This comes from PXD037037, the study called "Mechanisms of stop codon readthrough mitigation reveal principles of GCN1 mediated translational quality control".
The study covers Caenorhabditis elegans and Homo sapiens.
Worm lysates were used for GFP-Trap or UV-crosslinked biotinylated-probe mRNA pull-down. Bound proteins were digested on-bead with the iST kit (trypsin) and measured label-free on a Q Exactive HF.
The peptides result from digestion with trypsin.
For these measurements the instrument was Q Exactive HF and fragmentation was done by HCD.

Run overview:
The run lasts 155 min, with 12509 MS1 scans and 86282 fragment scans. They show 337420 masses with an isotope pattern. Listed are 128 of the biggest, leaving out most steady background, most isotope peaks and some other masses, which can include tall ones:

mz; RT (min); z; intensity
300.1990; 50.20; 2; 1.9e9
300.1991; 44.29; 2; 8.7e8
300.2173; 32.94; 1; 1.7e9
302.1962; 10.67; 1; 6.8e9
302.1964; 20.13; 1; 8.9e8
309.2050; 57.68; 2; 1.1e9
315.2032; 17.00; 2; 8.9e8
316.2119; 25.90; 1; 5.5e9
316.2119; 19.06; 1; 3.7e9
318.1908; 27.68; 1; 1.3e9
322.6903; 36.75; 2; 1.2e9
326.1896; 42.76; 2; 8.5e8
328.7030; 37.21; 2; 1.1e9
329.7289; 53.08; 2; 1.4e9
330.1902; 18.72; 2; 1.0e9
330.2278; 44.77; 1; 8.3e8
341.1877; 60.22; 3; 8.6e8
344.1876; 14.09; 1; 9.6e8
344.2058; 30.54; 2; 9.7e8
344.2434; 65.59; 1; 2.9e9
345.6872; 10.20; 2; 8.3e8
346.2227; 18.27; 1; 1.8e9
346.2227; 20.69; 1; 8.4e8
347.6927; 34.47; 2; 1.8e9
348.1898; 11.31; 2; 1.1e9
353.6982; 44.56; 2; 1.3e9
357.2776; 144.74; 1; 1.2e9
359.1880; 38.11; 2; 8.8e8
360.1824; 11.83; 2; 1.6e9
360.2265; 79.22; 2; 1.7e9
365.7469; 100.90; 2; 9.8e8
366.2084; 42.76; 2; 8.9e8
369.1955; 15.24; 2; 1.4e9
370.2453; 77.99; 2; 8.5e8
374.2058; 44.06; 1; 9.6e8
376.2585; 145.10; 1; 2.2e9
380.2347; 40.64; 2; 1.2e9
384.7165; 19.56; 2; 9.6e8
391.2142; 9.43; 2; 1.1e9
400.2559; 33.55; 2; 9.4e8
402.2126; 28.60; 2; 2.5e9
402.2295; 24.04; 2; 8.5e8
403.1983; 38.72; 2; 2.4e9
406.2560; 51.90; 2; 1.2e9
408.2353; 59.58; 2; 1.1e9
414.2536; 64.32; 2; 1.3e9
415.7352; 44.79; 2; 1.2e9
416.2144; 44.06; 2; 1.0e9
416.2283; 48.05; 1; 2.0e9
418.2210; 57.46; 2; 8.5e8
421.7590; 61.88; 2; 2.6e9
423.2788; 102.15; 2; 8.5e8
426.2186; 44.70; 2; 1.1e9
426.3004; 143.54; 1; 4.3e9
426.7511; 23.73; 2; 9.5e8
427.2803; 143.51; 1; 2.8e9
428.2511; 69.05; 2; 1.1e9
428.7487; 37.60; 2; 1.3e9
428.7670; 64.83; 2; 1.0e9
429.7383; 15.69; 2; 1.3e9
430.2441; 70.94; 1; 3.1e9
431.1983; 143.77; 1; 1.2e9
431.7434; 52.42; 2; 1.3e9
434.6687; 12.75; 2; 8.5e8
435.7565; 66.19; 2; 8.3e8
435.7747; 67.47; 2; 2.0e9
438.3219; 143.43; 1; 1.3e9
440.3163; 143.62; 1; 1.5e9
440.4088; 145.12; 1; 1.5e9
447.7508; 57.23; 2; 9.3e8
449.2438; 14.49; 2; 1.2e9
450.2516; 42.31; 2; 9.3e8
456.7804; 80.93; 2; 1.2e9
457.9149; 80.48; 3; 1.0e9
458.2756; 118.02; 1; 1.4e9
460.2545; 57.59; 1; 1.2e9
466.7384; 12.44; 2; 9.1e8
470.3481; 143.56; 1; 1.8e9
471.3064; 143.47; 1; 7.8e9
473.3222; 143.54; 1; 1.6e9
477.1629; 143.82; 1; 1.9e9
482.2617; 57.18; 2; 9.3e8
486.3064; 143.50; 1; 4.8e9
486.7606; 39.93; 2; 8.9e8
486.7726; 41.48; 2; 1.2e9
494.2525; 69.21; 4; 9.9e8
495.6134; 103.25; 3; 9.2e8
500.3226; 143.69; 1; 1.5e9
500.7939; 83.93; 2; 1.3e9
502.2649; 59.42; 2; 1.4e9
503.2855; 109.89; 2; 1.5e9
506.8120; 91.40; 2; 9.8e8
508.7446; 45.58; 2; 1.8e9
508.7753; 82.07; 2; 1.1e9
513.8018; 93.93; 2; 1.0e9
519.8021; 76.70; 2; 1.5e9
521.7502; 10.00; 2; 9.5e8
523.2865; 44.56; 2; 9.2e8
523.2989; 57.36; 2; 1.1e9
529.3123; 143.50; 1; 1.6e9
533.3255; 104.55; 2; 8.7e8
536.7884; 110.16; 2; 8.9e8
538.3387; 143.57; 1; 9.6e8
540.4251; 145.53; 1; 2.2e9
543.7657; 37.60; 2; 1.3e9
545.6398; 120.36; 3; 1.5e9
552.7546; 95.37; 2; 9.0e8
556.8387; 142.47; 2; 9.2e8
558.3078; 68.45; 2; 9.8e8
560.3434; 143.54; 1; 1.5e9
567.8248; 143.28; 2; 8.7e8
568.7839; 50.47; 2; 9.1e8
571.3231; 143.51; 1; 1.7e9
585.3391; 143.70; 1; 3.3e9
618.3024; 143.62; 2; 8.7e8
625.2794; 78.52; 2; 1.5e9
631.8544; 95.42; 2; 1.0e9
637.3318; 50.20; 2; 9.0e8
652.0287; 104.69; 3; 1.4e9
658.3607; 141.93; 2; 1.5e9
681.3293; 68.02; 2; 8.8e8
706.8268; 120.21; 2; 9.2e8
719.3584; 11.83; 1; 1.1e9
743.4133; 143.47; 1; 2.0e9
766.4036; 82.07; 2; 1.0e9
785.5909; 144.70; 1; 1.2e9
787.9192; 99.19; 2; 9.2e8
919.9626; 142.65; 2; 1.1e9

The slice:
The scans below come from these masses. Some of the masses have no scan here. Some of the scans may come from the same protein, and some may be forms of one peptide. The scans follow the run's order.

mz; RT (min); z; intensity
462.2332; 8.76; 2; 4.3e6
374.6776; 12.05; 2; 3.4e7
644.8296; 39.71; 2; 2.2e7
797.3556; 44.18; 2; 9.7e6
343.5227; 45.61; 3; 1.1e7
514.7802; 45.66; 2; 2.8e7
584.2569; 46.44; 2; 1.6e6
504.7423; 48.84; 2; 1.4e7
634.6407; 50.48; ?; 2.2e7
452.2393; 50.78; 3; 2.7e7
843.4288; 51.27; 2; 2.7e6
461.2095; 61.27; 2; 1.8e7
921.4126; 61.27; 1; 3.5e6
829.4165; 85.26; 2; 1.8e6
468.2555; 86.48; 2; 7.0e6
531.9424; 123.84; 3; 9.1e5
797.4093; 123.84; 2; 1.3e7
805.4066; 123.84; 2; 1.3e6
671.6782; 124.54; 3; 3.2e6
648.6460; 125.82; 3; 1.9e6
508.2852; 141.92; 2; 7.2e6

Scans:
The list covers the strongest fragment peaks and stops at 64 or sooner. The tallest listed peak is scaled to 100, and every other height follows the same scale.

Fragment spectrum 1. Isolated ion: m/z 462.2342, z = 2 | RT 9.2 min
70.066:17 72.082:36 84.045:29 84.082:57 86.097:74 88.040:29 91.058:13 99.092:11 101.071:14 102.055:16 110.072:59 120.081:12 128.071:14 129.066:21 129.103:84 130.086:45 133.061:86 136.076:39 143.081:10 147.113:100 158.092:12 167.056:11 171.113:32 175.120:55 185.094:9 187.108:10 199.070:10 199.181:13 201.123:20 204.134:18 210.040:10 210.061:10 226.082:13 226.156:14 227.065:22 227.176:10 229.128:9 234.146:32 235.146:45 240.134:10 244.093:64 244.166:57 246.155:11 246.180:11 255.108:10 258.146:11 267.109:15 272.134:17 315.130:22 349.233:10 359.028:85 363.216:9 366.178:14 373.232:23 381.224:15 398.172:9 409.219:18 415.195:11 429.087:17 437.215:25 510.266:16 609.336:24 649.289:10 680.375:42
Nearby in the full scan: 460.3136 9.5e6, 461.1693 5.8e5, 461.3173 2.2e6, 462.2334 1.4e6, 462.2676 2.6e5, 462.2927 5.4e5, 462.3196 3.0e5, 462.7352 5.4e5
Ion assignments: 70.066 immonium P | 72.082 immonium V | 84.045 immonium E-H2O | 84.082 immonium K-NH3 | 88.040 a1 | 101.071 immonium Q | 102.055 immonium E | 110.072 immonium H | 129.103 y1-H2O | 130.086 y1-NH3 | 147.113 y1 | 226.082 b2-H2O | 226.156 y2-H2O | 227.065 b2-NH3 | 244.093 b2 | 244.166 y2 | 315.130 b3 | 363.216 y3-H2O | 366.178 internal VEH | 381.224 y3 | 437.215 internal AVEH | 510.266 y4 | 609.336 y5 | 680.375 y6
Likeliest peptide: DQAVEHPK - 99%

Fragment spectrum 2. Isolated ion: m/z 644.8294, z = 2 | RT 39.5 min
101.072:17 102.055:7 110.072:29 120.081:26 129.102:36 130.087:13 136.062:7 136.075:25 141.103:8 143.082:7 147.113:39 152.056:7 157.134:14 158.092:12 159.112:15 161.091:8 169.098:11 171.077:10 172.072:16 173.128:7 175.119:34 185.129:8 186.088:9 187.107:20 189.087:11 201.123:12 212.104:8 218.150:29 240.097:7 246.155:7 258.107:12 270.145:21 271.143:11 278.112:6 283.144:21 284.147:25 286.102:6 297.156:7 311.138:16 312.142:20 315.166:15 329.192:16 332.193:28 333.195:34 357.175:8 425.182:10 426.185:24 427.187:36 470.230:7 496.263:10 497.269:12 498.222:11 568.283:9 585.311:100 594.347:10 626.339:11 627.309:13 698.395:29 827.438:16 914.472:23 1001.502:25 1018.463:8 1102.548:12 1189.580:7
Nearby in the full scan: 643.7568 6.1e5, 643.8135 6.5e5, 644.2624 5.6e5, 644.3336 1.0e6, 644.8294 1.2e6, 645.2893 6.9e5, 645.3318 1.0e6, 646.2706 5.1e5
Ion assignments: 101.072 immonium Q | 102.055 immonium E | 158.092 y1-NH3 | 159.112 a2 | 169.098 b2-H2O | 175.119 y1 | 187.107 b2 | 246.155 y2 | 270.145 b3-H2O | 357.175 b4-H2O | 568.283 y5-NH3 | 585.311 y5 | 698.395 y6 | 827.438 y7 | 914.472 y8 | 1001.502 y9 | 1102.548 y10 | 1189.580 y11
Likeliest peptide: VSTSSELPNQAR - 99%

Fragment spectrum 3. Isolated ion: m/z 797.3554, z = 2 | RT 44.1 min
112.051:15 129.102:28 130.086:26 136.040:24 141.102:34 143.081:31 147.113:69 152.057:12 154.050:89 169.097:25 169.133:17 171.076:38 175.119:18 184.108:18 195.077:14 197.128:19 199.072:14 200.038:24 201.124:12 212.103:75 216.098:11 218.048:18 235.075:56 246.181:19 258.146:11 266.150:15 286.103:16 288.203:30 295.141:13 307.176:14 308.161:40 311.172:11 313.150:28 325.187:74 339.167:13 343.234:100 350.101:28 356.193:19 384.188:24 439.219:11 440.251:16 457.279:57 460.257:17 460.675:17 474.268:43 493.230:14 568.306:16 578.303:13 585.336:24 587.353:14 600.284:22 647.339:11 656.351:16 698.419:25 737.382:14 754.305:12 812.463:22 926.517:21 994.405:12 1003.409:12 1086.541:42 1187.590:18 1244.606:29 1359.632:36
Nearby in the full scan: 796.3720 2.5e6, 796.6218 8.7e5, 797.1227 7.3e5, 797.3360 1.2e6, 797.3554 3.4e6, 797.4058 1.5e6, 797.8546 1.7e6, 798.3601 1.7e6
Ion assignments: 129.102 y1-H2O | 130.086 y1-NH3 | 147.113 y1 | 171.076 b2-CH4SO | 235.075 b2 | 246.181 y2 | 286.103 b3-CH4SO | 311.172 internal NPV | 343.234 y3 | 350.101 b3 | 356.193 internal NLQ | 440.251 y4-NH3 | 457.279 y4 | 568.306 y5-NH3 | 585.336 y5 | 698.419 y6 | 812.463 y7 | 1086.541 y9 | 1187.590 y10 | 1244.606 y11 | 1359.632 y12
Likeliest peptide: SM(+15.99)DGTC(+57.02)NNLQNPVK - 99%

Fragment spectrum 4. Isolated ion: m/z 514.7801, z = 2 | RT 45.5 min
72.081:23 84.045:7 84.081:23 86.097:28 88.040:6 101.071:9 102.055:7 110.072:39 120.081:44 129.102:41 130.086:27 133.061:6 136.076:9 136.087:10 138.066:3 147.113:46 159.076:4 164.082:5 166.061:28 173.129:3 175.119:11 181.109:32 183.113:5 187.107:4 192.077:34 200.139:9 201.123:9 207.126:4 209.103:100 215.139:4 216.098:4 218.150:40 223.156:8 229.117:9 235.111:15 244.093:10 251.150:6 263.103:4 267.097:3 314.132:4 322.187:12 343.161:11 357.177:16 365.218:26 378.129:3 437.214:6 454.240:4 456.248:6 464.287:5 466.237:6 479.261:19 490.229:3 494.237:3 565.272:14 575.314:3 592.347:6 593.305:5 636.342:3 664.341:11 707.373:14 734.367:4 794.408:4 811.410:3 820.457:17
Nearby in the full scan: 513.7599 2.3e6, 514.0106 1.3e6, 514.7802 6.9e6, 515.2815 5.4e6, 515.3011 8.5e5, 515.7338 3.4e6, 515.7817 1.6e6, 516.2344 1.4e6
Ion assignments: 72.081 immonium V | 84.045 immonium Q-NH3 | 84.081 immonium K-NH3 | 86.097 immonium L/I | 88.040 immonium D | 101.071 immonium Q | 110.072 immonium H | 120.081 immonium F | 129.102 y1-H2O | 130.086 y1-NH3 | 147.113 y1 | 181.109 a2 | 200.139 y2-H2O | 201.123 y2-NH3 | 209.103 b2 | 216.098 internal DQ-CO | 218.150 y2 | 223.156 internal HI-CO | 229.117 internal ID | 244.093 internal DQ | 251.150 internal HI | 322.187 b3 | 343.161 internal DQV | 357.177 internal IDQ | 365.218 y3 | 437.214 b4 | 456.248 internal IDQV | 464.287 y4 | 479.261 y8^2 | 490.229 internal DQVF | 494.237 internal HIDQ | 565.272 b5 | 575.314 y5-NH3 | 592.347 y5 | 636.342 a6 | 664.341 b6 | 707.373 y6 | 811.410 b7 | 820.457 y7
Likeliest peptide: AHIDQVFAK - 99%

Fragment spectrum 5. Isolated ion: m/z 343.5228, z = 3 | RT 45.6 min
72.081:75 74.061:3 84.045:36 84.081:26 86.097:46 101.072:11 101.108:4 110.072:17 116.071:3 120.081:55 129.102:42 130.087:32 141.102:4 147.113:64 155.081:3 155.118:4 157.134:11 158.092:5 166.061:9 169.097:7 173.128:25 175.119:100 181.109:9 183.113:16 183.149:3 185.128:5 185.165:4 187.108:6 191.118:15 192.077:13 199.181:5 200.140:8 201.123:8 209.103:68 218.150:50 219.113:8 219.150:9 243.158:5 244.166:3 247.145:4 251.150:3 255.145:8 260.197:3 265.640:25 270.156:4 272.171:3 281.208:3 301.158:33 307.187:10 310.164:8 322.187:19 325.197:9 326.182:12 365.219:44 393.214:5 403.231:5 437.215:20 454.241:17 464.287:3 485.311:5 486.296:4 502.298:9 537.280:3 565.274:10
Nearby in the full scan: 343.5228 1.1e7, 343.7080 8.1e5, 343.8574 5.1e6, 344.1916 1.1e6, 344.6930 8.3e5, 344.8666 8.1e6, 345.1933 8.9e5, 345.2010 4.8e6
The same neutral mass as scan 4, in a different charge state and at about the same time. Shared peaks include scan 4's b2, b3, b4, b5, y1, y2, y3 and y4.
Ion assignments: 72.081 immonium V | 74.061 y1^2 | 84.045 immonium Q-NH3 | 84.081 immonium K-NH3 | 86.097 immonium L/I | 101.072 immonium Q | 101.108 immonium K | 110.072 immonium H | 120.081 immonium F | 129.102 y1-H2O | 130.087 y1-NH3 | 147.113 y1 | 181.109 a2 | 183.113 y3^2 | 200.140 y2-H2O | 201.123 y2-NH3 | 209.103 b2 | 218.150 y2 | 219.113 b4^2 | 219.150 internal VF-CO | 247.145 internal VF | 251.150 internal HI | 322.187 b3 | 365.219 y3 | 437.215 b4 | 464.287 y4 | 537.280 a5 | 565.274 b5
Likeliest peptide: AHIDQVFAK - 99%

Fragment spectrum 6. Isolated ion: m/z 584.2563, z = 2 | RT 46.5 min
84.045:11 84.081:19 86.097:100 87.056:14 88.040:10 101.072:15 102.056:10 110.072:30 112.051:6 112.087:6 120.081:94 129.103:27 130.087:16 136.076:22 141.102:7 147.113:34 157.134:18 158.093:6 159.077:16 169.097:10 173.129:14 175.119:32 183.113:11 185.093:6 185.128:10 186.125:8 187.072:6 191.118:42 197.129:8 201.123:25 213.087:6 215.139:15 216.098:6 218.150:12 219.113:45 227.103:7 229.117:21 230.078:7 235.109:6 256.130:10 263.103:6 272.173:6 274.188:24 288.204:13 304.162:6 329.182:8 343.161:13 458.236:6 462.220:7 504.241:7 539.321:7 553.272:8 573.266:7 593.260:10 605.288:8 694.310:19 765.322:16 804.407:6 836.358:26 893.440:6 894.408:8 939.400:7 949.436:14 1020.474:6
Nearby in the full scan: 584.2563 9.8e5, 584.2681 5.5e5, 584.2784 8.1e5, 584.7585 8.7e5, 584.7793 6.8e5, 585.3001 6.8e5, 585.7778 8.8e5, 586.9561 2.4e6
Ion assignments: 84.045 immonium E-H2O | 84.081 immonium K-NH3 | 86.097 immonium L/I | 87.056 immonium N | 88.040 immonium D | 102.056 immonium E | 129.103 y1-H2O | 130.087 y1-NH3 | 147.113 y1 | 201.123 a2 | 218.150 y2 | 229.117 b2 | 329.182 y3-H2O | 343.161 b3 | 462.220 y4 | 593.260 y5 | 694.310 y6 | 939.400 y8
Likeliest peptide: LDNMTMDEAK - 99%

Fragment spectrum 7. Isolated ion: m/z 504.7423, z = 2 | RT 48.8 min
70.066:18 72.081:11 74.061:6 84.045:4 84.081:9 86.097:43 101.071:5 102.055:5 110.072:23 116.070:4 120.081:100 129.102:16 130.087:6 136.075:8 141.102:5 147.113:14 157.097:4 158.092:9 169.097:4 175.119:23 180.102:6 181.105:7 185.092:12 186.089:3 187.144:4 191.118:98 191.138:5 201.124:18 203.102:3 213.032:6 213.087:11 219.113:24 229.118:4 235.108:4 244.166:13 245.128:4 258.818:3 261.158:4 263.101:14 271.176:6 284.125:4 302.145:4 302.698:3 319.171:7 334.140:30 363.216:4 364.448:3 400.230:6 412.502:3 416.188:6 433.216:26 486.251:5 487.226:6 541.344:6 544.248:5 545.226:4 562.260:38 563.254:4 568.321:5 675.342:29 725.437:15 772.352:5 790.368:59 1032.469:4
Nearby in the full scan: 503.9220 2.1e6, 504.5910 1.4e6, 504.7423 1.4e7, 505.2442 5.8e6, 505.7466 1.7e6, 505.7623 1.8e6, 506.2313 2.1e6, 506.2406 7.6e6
Ion assignments: 84.045 immonium E-H2O | 86.097 immonium L/I | 102.055 immonium E | 120.081 immonium F | 158.092 y1-NH3 | 175.119 y1 | 191.118 a2 | 201.124 internal DI-CO | 219.113 b2 | 229.118 internal DI | 235.108 internal FD-CO | 263.101 internal FD | 302.145 y3-NH3 | 319.171 y3 | 334.140 b3 | 416.188 y4-NH3 | 433.216 y4 | 544.248 y5-H2O | 545.226 y5-NH3 | 562.260 y5 | 675.342 y6 | 772.352 y7-H2O | 790.368 y7
Likeliest peptide: AFDIENGSR - 99%

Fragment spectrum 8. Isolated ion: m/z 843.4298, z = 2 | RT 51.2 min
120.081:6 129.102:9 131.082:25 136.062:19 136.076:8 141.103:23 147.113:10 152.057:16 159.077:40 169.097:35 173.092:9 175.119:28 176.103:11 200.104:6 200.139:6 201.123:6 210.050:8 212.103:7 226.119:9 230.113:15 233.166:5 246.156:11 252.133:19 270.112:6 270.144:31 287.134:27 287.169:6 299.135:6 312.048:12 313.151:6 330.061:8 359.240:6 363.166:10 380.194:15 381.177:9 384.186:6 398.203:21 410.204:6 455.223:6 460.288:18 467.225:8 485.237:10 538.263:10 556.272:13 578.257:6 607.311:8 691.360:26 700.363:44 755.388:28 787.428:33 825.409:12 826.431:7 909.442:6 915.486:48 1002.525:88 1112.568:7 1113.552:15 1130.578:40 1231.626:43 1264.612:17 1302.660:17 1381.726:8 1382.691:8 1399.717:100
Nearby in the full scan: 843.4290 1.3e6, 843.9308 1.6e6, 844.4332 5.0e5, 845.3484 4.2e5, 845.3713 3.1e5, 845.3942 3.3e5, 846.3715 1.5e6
Ion assignments: 131.082 a2 | 141.103 internal PA-CO | 159.077 b2 | 169.097 internal PA | 173.092 internal AT | 175.119 y1 | 200.104 internal AQ | 212.103 internal TQ-H2O | 226.119 internal QP | 230.113 internal TQ | 246.156 y2 | 252.133 internal PAT-H2O | 270.112 b3-NH3 | 270.144 internal PAT | 287.134 b3 | 313.151 internal SAGP | 359.240 y3 | 384.186 b4 | 398.203 internal QPAT | 455.223 b5 | 460.288 y4 | 485.237 internal PATQS | 538.263 b6-H2O | 556.272 b6 | 607.311 y12-H2O^2 | 691.360 y14-H2O^2 | 700.363 y14^2 | 755.388 y15-H2O^2 | 787.428 y7 | 915.486 y9 | 1002.525 y10 | 1112.568 y11-H2O | 1113.552 y11-NH3 | 1130.578 y11 | 1231.626 y12 | 1302.660 y13 | 1382.691 y14-NH3 | 1399.717 y14
Likeliest peptide: SAQPATQSAGPTETLAR - 99%

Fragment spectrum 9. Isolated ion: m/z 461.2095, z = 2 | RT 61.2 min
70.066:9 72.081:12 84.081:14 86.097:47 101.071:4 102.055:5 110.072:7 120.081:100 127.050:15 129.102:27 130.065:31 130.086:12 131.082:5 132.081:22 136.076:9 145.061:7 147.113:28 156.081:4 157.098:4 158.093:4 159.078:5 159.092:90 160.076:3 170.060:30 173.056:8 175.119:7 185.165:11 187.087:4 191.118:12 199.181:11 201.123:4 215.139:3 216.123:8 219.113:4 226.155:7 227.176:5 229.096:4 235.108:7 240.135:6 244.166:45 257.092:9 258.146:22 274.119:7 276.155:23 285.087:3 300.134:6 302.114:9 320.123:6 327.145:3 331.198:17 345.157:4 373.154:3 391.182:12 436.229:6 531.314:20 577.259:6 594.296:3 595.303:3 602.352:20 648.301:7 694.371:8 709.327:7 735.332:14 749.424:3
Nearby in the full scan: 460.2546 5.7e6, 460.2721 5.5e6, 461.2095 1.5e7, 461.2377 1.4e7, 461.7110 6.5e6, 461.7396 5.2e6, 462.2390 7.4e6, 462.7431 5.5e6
Ion assignments: 84.081 immonium K-NH3 | 102.055 immonium E | 129.102 y1-H2O | 130.086 y1-NH3 | 147.113 y1 | 159.092 immonium W | 258.146 y2-H2O | 274.119 b2 | 276.155 y2 | 327.145 b3-H2O | 345.157 b3 | 373.154 internal AWD | 391.182 y3 | 577.259 y4 | 648.301 y5 | 735.332 y6
Likeliest peptide: WSAWDEK - 99%
Apparently also in the isolation window: GDFASLSPK, 2+, precursor 461.24. Ions: 173.056 b2 | 244.166 y2 | 320.123 b3 | 331.198 y3 | 531.314 y5 | 602.352 y6 | 749.424 y7

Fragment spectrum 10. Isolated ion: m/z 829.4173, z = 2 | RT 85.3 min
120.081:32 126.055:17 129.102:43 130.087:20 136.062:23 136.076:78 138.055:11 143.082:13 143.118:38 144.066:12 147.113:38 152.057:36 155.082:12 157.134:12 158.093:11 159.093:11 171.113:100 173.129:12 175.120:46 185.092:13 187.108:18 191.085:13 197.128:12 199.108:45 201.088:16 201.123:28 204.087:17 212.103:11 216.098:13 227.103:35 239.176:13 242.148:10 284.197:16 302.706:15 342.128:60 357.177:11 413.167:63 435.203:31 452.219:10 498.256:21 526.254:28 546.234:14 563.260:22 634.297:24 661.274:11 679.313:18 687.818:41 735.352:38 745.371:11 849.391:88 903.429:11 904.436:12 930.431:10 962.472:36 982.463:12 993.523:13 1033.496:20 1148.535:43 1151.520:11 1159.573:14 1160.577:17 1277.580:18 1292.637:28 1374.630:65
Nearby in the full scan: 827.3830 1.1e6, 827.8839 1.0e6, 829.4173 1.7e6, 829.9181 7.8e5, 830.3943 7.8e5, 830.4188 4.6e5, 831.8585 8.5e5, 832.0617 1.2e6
Ion assignments: 129.102 y1-H2O | 130.087 y1-NH3 | 143.118 a2 | 147.113 y1 | 171.113 b2 | 199.108 internal PE-CO | 216.098 internal NT | 227.103 internal PE | 284.197 b3 | 342.128 internal PED | 413.167 internal PEDA | 435.203 y3 | 526.254 internal PEDAI | 546.234 y4-NH3 | 563.260 y4 | 634.297 y5 | 687.818 y12^2 | 735.352 y6 | 849.391 y7 | 962.472 y8 | 1148.535 y10 | 1277.580 y11 | 1374.630 y12
Likeliest peptide: VALPEDAINTAQC(+57.02)QK - 99%

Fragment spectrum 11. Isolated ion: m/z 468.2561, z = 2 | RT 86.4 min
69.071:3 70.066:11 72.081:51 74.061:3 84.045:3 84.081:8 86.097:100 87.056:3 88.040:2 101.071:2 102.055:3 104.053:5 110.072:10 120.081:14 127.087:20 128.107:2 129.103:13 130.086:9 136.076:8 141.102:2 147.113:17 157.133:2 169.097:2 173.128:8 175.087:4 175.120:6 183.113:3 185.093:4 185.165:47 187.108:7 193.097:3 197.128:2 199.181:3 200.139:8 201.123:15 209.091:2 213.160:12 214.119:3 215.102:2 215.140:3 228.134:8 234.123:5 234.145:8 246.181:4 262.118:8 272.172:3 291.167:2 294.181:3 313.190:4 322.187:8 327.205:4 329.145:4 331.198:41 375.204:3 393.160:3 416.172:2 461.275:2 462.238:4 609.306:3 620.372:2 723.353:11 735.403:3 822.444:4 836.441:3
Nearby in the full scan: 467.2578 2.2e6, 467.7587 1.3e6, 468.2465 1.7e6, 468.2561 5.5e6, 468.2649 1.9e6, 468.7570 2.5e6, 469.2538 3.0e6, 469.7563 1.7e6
Ion assignments: 70.066 immonium P | 72.081 immonium V | 84.081 immonium K-NH3 | 86.097 immonium L/I | 87.056 immonium N | 104.053 immonium M | 120.081 immonium F | 129.103 y1-H2O | 130.086 y1-NH3 | 147.113 y1 | 185.093 internal PS | 185.165 a2 | 200.139 internal LN-CO | 213.160 b2 | 228.134 internal LN | 234.123 internal NF-CO | 234.145 y2 | 262.118 internal NF | 313.190 y3-H2O | 327.205 b3 | 331.198 y3 | 375.204 internal LNF | 393.160 internal NFM | 462.238 y4 | 609.306 y5 | 723.353 y6 | 836.441 y7
Likeliest peptide: VLNFMPSK - 99%

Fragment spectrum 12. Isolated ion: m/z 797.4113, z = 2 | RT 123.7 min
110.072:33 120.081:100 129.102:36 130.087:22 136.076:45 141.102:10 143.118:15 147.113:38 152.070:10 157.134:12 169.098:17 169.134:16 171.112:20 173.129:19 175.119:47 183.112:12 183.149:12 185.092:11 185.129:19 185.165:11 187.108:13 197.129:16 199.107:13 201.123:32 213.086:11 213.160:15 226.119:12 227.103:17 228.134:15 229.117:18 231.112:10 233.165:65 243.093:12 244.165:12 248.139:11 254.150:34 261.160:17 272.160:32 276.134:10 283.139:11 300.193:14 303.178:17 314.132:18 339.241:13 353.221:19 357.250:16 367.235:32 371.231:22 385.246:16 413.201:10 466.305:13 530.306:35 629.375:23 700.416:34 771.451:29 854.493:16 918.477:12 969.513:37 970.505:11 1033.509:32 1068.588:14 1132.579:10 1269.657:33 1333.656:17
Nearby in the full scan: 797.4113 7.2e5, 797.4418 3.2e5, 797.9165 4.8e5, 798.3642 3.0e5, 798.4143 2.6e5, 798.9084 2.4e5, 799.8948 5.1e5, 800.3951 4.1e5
Ion assignments: 120.081 immonium F | 175.119 y1 | 233.165 a2 | 261.160 b2 | 303.178 y2 | 530.306 y4 | 629.375 y5 | 700.416 y6 | 771.451 y7 | 918.477 y8 | 969.513 y9-CH4SO | 1033.509 y9 | 1068.588 y10-CH4SO | 1132.579 y10 | 1269.657 y13-CH4SO | 1333.656 y13
Likeliest peptide: LFGGSVDM(+15.99)AAVNIQR - 99%

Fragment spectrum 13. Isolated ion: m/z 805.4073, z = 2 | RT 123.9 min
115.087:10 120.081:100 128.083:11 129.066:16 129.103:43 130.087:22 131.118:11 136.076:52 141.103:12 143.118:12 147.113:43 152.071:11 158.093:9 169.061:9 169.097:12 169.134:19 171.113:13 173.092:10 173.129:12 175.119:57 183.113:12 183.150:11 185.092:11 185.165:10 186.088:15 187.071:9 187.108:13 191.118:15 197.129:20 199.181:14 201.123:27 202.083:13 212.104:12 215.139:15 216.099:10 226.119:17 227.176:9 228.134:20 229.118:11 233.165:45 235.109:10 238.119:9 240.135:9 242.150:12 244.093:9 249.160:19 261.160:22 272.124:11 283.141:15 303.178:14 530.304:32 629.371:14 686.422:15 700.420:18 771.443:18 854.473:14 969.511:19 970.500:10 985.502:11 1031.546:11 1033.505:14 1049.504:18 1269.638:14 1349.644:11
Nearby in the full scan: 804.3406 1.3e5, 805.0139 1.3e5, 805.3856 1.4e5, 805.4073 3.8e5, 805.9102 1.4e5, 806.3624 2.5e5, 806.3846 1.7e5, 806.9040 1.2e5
Compared with scan 12, this peptide measures about 15.99 Da heavier. Recurring here: scan 12's b2, y1, y2, y4, y5 and y7. Moved by the same mass: that scan's y9 to 1049.504, y13 to 1349.644.
Ion assignments: 120.081 immonium F | 158.093 y1-NH3 | 175.119 y1 | 202.083 internal GGS | 233.165 a2 | 242.150 internal AAV | 261.160 b2 | 303.178 y2 | 530.304 y4 | 629.371 y5 | 771.443 y7 | 1049.504 y9 | 1349.644 y13
Likeliest peptide: LFGGSVDM(+31.99)AAVNIQR - 90%

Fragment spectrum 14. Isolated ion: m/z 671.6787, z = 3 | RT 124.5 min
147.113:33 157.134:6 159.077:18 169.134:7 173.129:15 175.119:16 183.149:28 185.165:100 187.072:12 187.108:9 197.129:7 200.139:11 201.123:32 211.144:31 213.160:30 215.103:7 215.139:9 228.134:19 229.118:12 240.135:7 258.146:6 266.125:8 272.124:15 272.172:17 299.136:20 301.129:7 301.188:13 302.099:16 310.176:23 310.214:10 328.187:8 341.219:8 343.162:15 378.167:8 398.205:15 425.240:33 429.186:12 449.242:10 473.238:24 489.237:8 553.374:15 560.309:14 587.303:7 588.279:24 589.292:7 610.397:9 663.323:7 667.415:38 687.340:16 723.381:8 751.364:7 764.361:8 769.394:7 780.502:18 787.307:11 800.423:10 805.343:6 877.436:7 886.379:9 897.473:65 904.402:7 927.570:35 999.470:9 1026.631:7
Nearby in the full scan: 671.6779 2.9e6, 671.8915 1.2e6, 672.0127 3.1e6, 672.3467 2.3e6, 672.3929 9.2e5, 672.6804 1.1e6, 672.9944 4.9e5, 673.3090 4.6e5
Ion assignments: 147.113 y1 | 185.165 a2 | 213.160 b2 | 310.176 y2 | 310.214 internal VPL | 328.187 internal LVD | 341.219 b3 | 378.167 internal VDY | 425.240 internal PLVD | 429.186 internal QYH | 449.242 y7^2 | 473.238 y3 | 687.340 y5 | 751.364 internal PLVDYY | 769.394 b6 | 800.423 y6 | 897.473 y7 | 999.470 b8-H2O
Likeliest peptide: LVQYHQM(+15.99)TVPLVDYYK - 99%
Apparently also in the isolation window: GTGTVFLGGPPLVK, 2+, precursor 671.89. Ions: 159.077 b2 | 553.374 y5 | 610.397 y6 | 667.415 y7 | 780.502 y8 | 927.570 y9 | 1026.631 y10

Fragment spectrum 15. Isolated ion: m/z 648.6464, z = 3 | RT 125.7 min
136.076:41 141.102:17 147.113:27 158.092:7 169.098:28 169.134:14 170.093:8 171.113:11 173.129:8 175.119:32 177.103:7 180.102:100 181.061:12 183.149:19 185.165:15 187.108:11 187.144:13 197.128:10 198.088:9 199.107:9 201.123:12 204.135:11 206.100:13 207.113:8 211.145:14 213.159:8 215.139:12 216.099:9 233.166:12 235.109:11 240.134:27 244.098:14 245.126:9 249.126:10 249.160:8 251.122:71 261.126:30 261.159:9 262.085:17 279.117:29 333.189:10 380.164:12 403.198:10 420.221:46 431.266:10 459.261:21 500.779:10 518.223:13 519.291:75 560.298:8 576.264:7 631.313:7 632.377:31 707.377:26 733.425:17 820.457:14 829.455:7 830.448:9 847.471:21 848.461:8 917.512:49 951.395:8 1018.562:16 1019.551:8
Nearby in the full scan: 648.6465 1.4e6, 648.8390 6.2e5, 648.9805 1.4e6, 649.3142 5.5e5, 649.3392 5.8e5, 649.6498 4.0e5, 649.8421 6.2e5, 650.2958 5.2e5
Ion assignments: 136.076 immonium Y | 158.092 y1-NH3 | 175.119 y1 | 197.128 b2-CH4SO | 240.134 internal PAA | 245.126 y2-NH3 | 261.126 b2 | 333.189 y3 | 403.198 y4-NH3 | 420.221 y4 | 518.223 internal PAAYD | 519.291 y5 | 632.377 y6 | 733.425 y7 | 829.455 y8-H2O | 830.448 y8-NH3 | 847.471 y8
Likeliest peptide: LM(+15.99)PAAYDDGFNTLVSASR - 90%
Apparently also in the isolation window: MFTPLFEQGVK, 2+, precursor 648.84. Ions: 147.113 y1 | 279.117 b2 | 380.164 b3 | 431.266 y4 | 707.377 y6 | 820.457 y7 | 917.512 y8 | 1018.562 y9

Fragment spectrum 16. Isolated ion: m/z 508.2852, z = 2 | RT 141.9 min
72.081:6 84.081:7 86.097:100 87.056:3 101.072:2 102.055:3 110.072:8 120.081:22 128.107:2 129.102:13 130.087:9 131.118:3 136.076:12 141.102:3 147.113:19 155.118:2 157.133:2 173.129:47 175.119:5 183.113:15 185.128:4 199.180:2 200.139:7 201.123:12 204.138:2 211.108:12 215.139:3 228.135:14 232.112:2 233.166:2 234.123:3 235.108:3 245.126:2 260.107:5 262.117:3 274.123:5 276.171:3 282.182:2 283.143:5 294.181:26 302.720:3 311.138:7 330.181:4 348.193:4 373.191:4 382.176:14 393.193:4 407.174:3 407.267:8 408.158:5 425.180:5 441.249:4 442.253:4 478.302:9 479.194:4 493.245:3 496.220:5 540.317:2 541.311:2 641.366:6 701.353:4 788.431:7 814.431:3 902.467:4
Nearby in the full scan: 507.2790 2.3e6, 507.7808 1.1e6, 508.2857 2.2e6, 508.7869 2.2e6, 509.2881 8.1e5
Ion assignments: 84.081 immonium K-NH3 | 86.097 immonium L/I | 87.056 immonium N | 120.081 immonium F | 129.102 y1-H2O | 130.087 y1-NH3 | 136.076 immonium Y | 147.113 y1 | 157.133 internal AL-CO | 185.128 internal AL | 200.139 a2 | 211.108 b2-NH3 | 228.135 b2 | 234.123 internal NF-CO | 235.108 internal YA | 262.117 internal NF | 276.171 y2-H2O | 283.143 internal FY-CO | 294.181 y2 | 311.138 internal FY | 348.193 internal YAL | 382.176 internal FYA | 407.267 y3 | 425.180 internal NFY | 478.302 y4 | 496.220 internal NFYA | 641.366 y5 | 788.431 y6
Likeliest peptide: LNFYALFK - 99%

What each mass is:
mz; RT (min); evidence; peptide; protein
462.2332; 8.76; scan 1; DQAVEHPK; maa-1
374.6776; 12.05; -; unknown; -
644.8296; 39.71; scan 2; VSTSSELPNQAR; prx-3
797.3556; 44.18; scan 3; SM(+15.99)DGTC(+57.02)NNLQNPVK; skpo-1
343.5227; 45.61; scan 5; AHIDQVFAK; let-754
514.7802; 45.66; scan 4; AHIDQVFAK; let-754
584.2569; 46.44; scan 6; LDNMTMDEAK; maa-1
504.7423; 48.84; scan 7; AFDIENGSR; skpo-1
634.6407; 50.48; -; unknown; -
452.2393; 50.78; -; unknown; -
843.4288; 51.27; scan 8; SAQPATQSAGPTETLAR; let-754
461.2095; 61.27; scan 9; WSAWDEK; acbp-1
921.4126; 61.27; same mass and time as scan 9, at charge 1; WSAWDEK; acbp-1
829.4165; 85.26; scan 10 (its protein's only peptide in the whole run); VALPEDAINTAQC(+57.02)QK; Protein FAM76A (O44772) (rests on one peptide)
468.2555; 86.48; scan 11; VLNFMPSK; Y48B6A.1
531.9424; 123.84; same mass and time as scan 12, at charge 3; LFGGSVDM(+15.99)AAVNIQR; skpo-1
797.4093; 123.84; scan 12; LFGGSVDM(+15.99)AAVNIQR; skpo-1
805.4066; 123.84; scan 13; LFGGSVDM(+31.99)AAVNIQR; skpo-1
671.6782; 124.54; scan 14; LVQYHQM(+15.99)TVPLVDYYK; let-754
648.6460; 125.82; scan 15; LM(+15.99)PAAYDDGFNTLVSASR; skpo-1
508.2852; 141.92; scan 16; LNFYALFK; maa-1

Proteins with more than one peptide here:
- Scans 1, 6 and 16: 3 peptides of ACB domain-containing protein (maa-1, Q9XTZ5). These scans cover residues 28-35, 64-73 and 119-126 of its 266 residues.
- Scans 3, 7, 12, 13 and 15: 4 peptides of Peroxidase skpo-1 (skpo-1, Q20616). These scans cover residues 145-158, 168-185, 490-504 and 630-638 of its 655 residues.
- Scans 4, 5, 8 and 14: 3 peptides of Adenylate kinase (let-754, P34346). These scans cover residues 9-25, 198-213 and 232-240 of its 251 residues.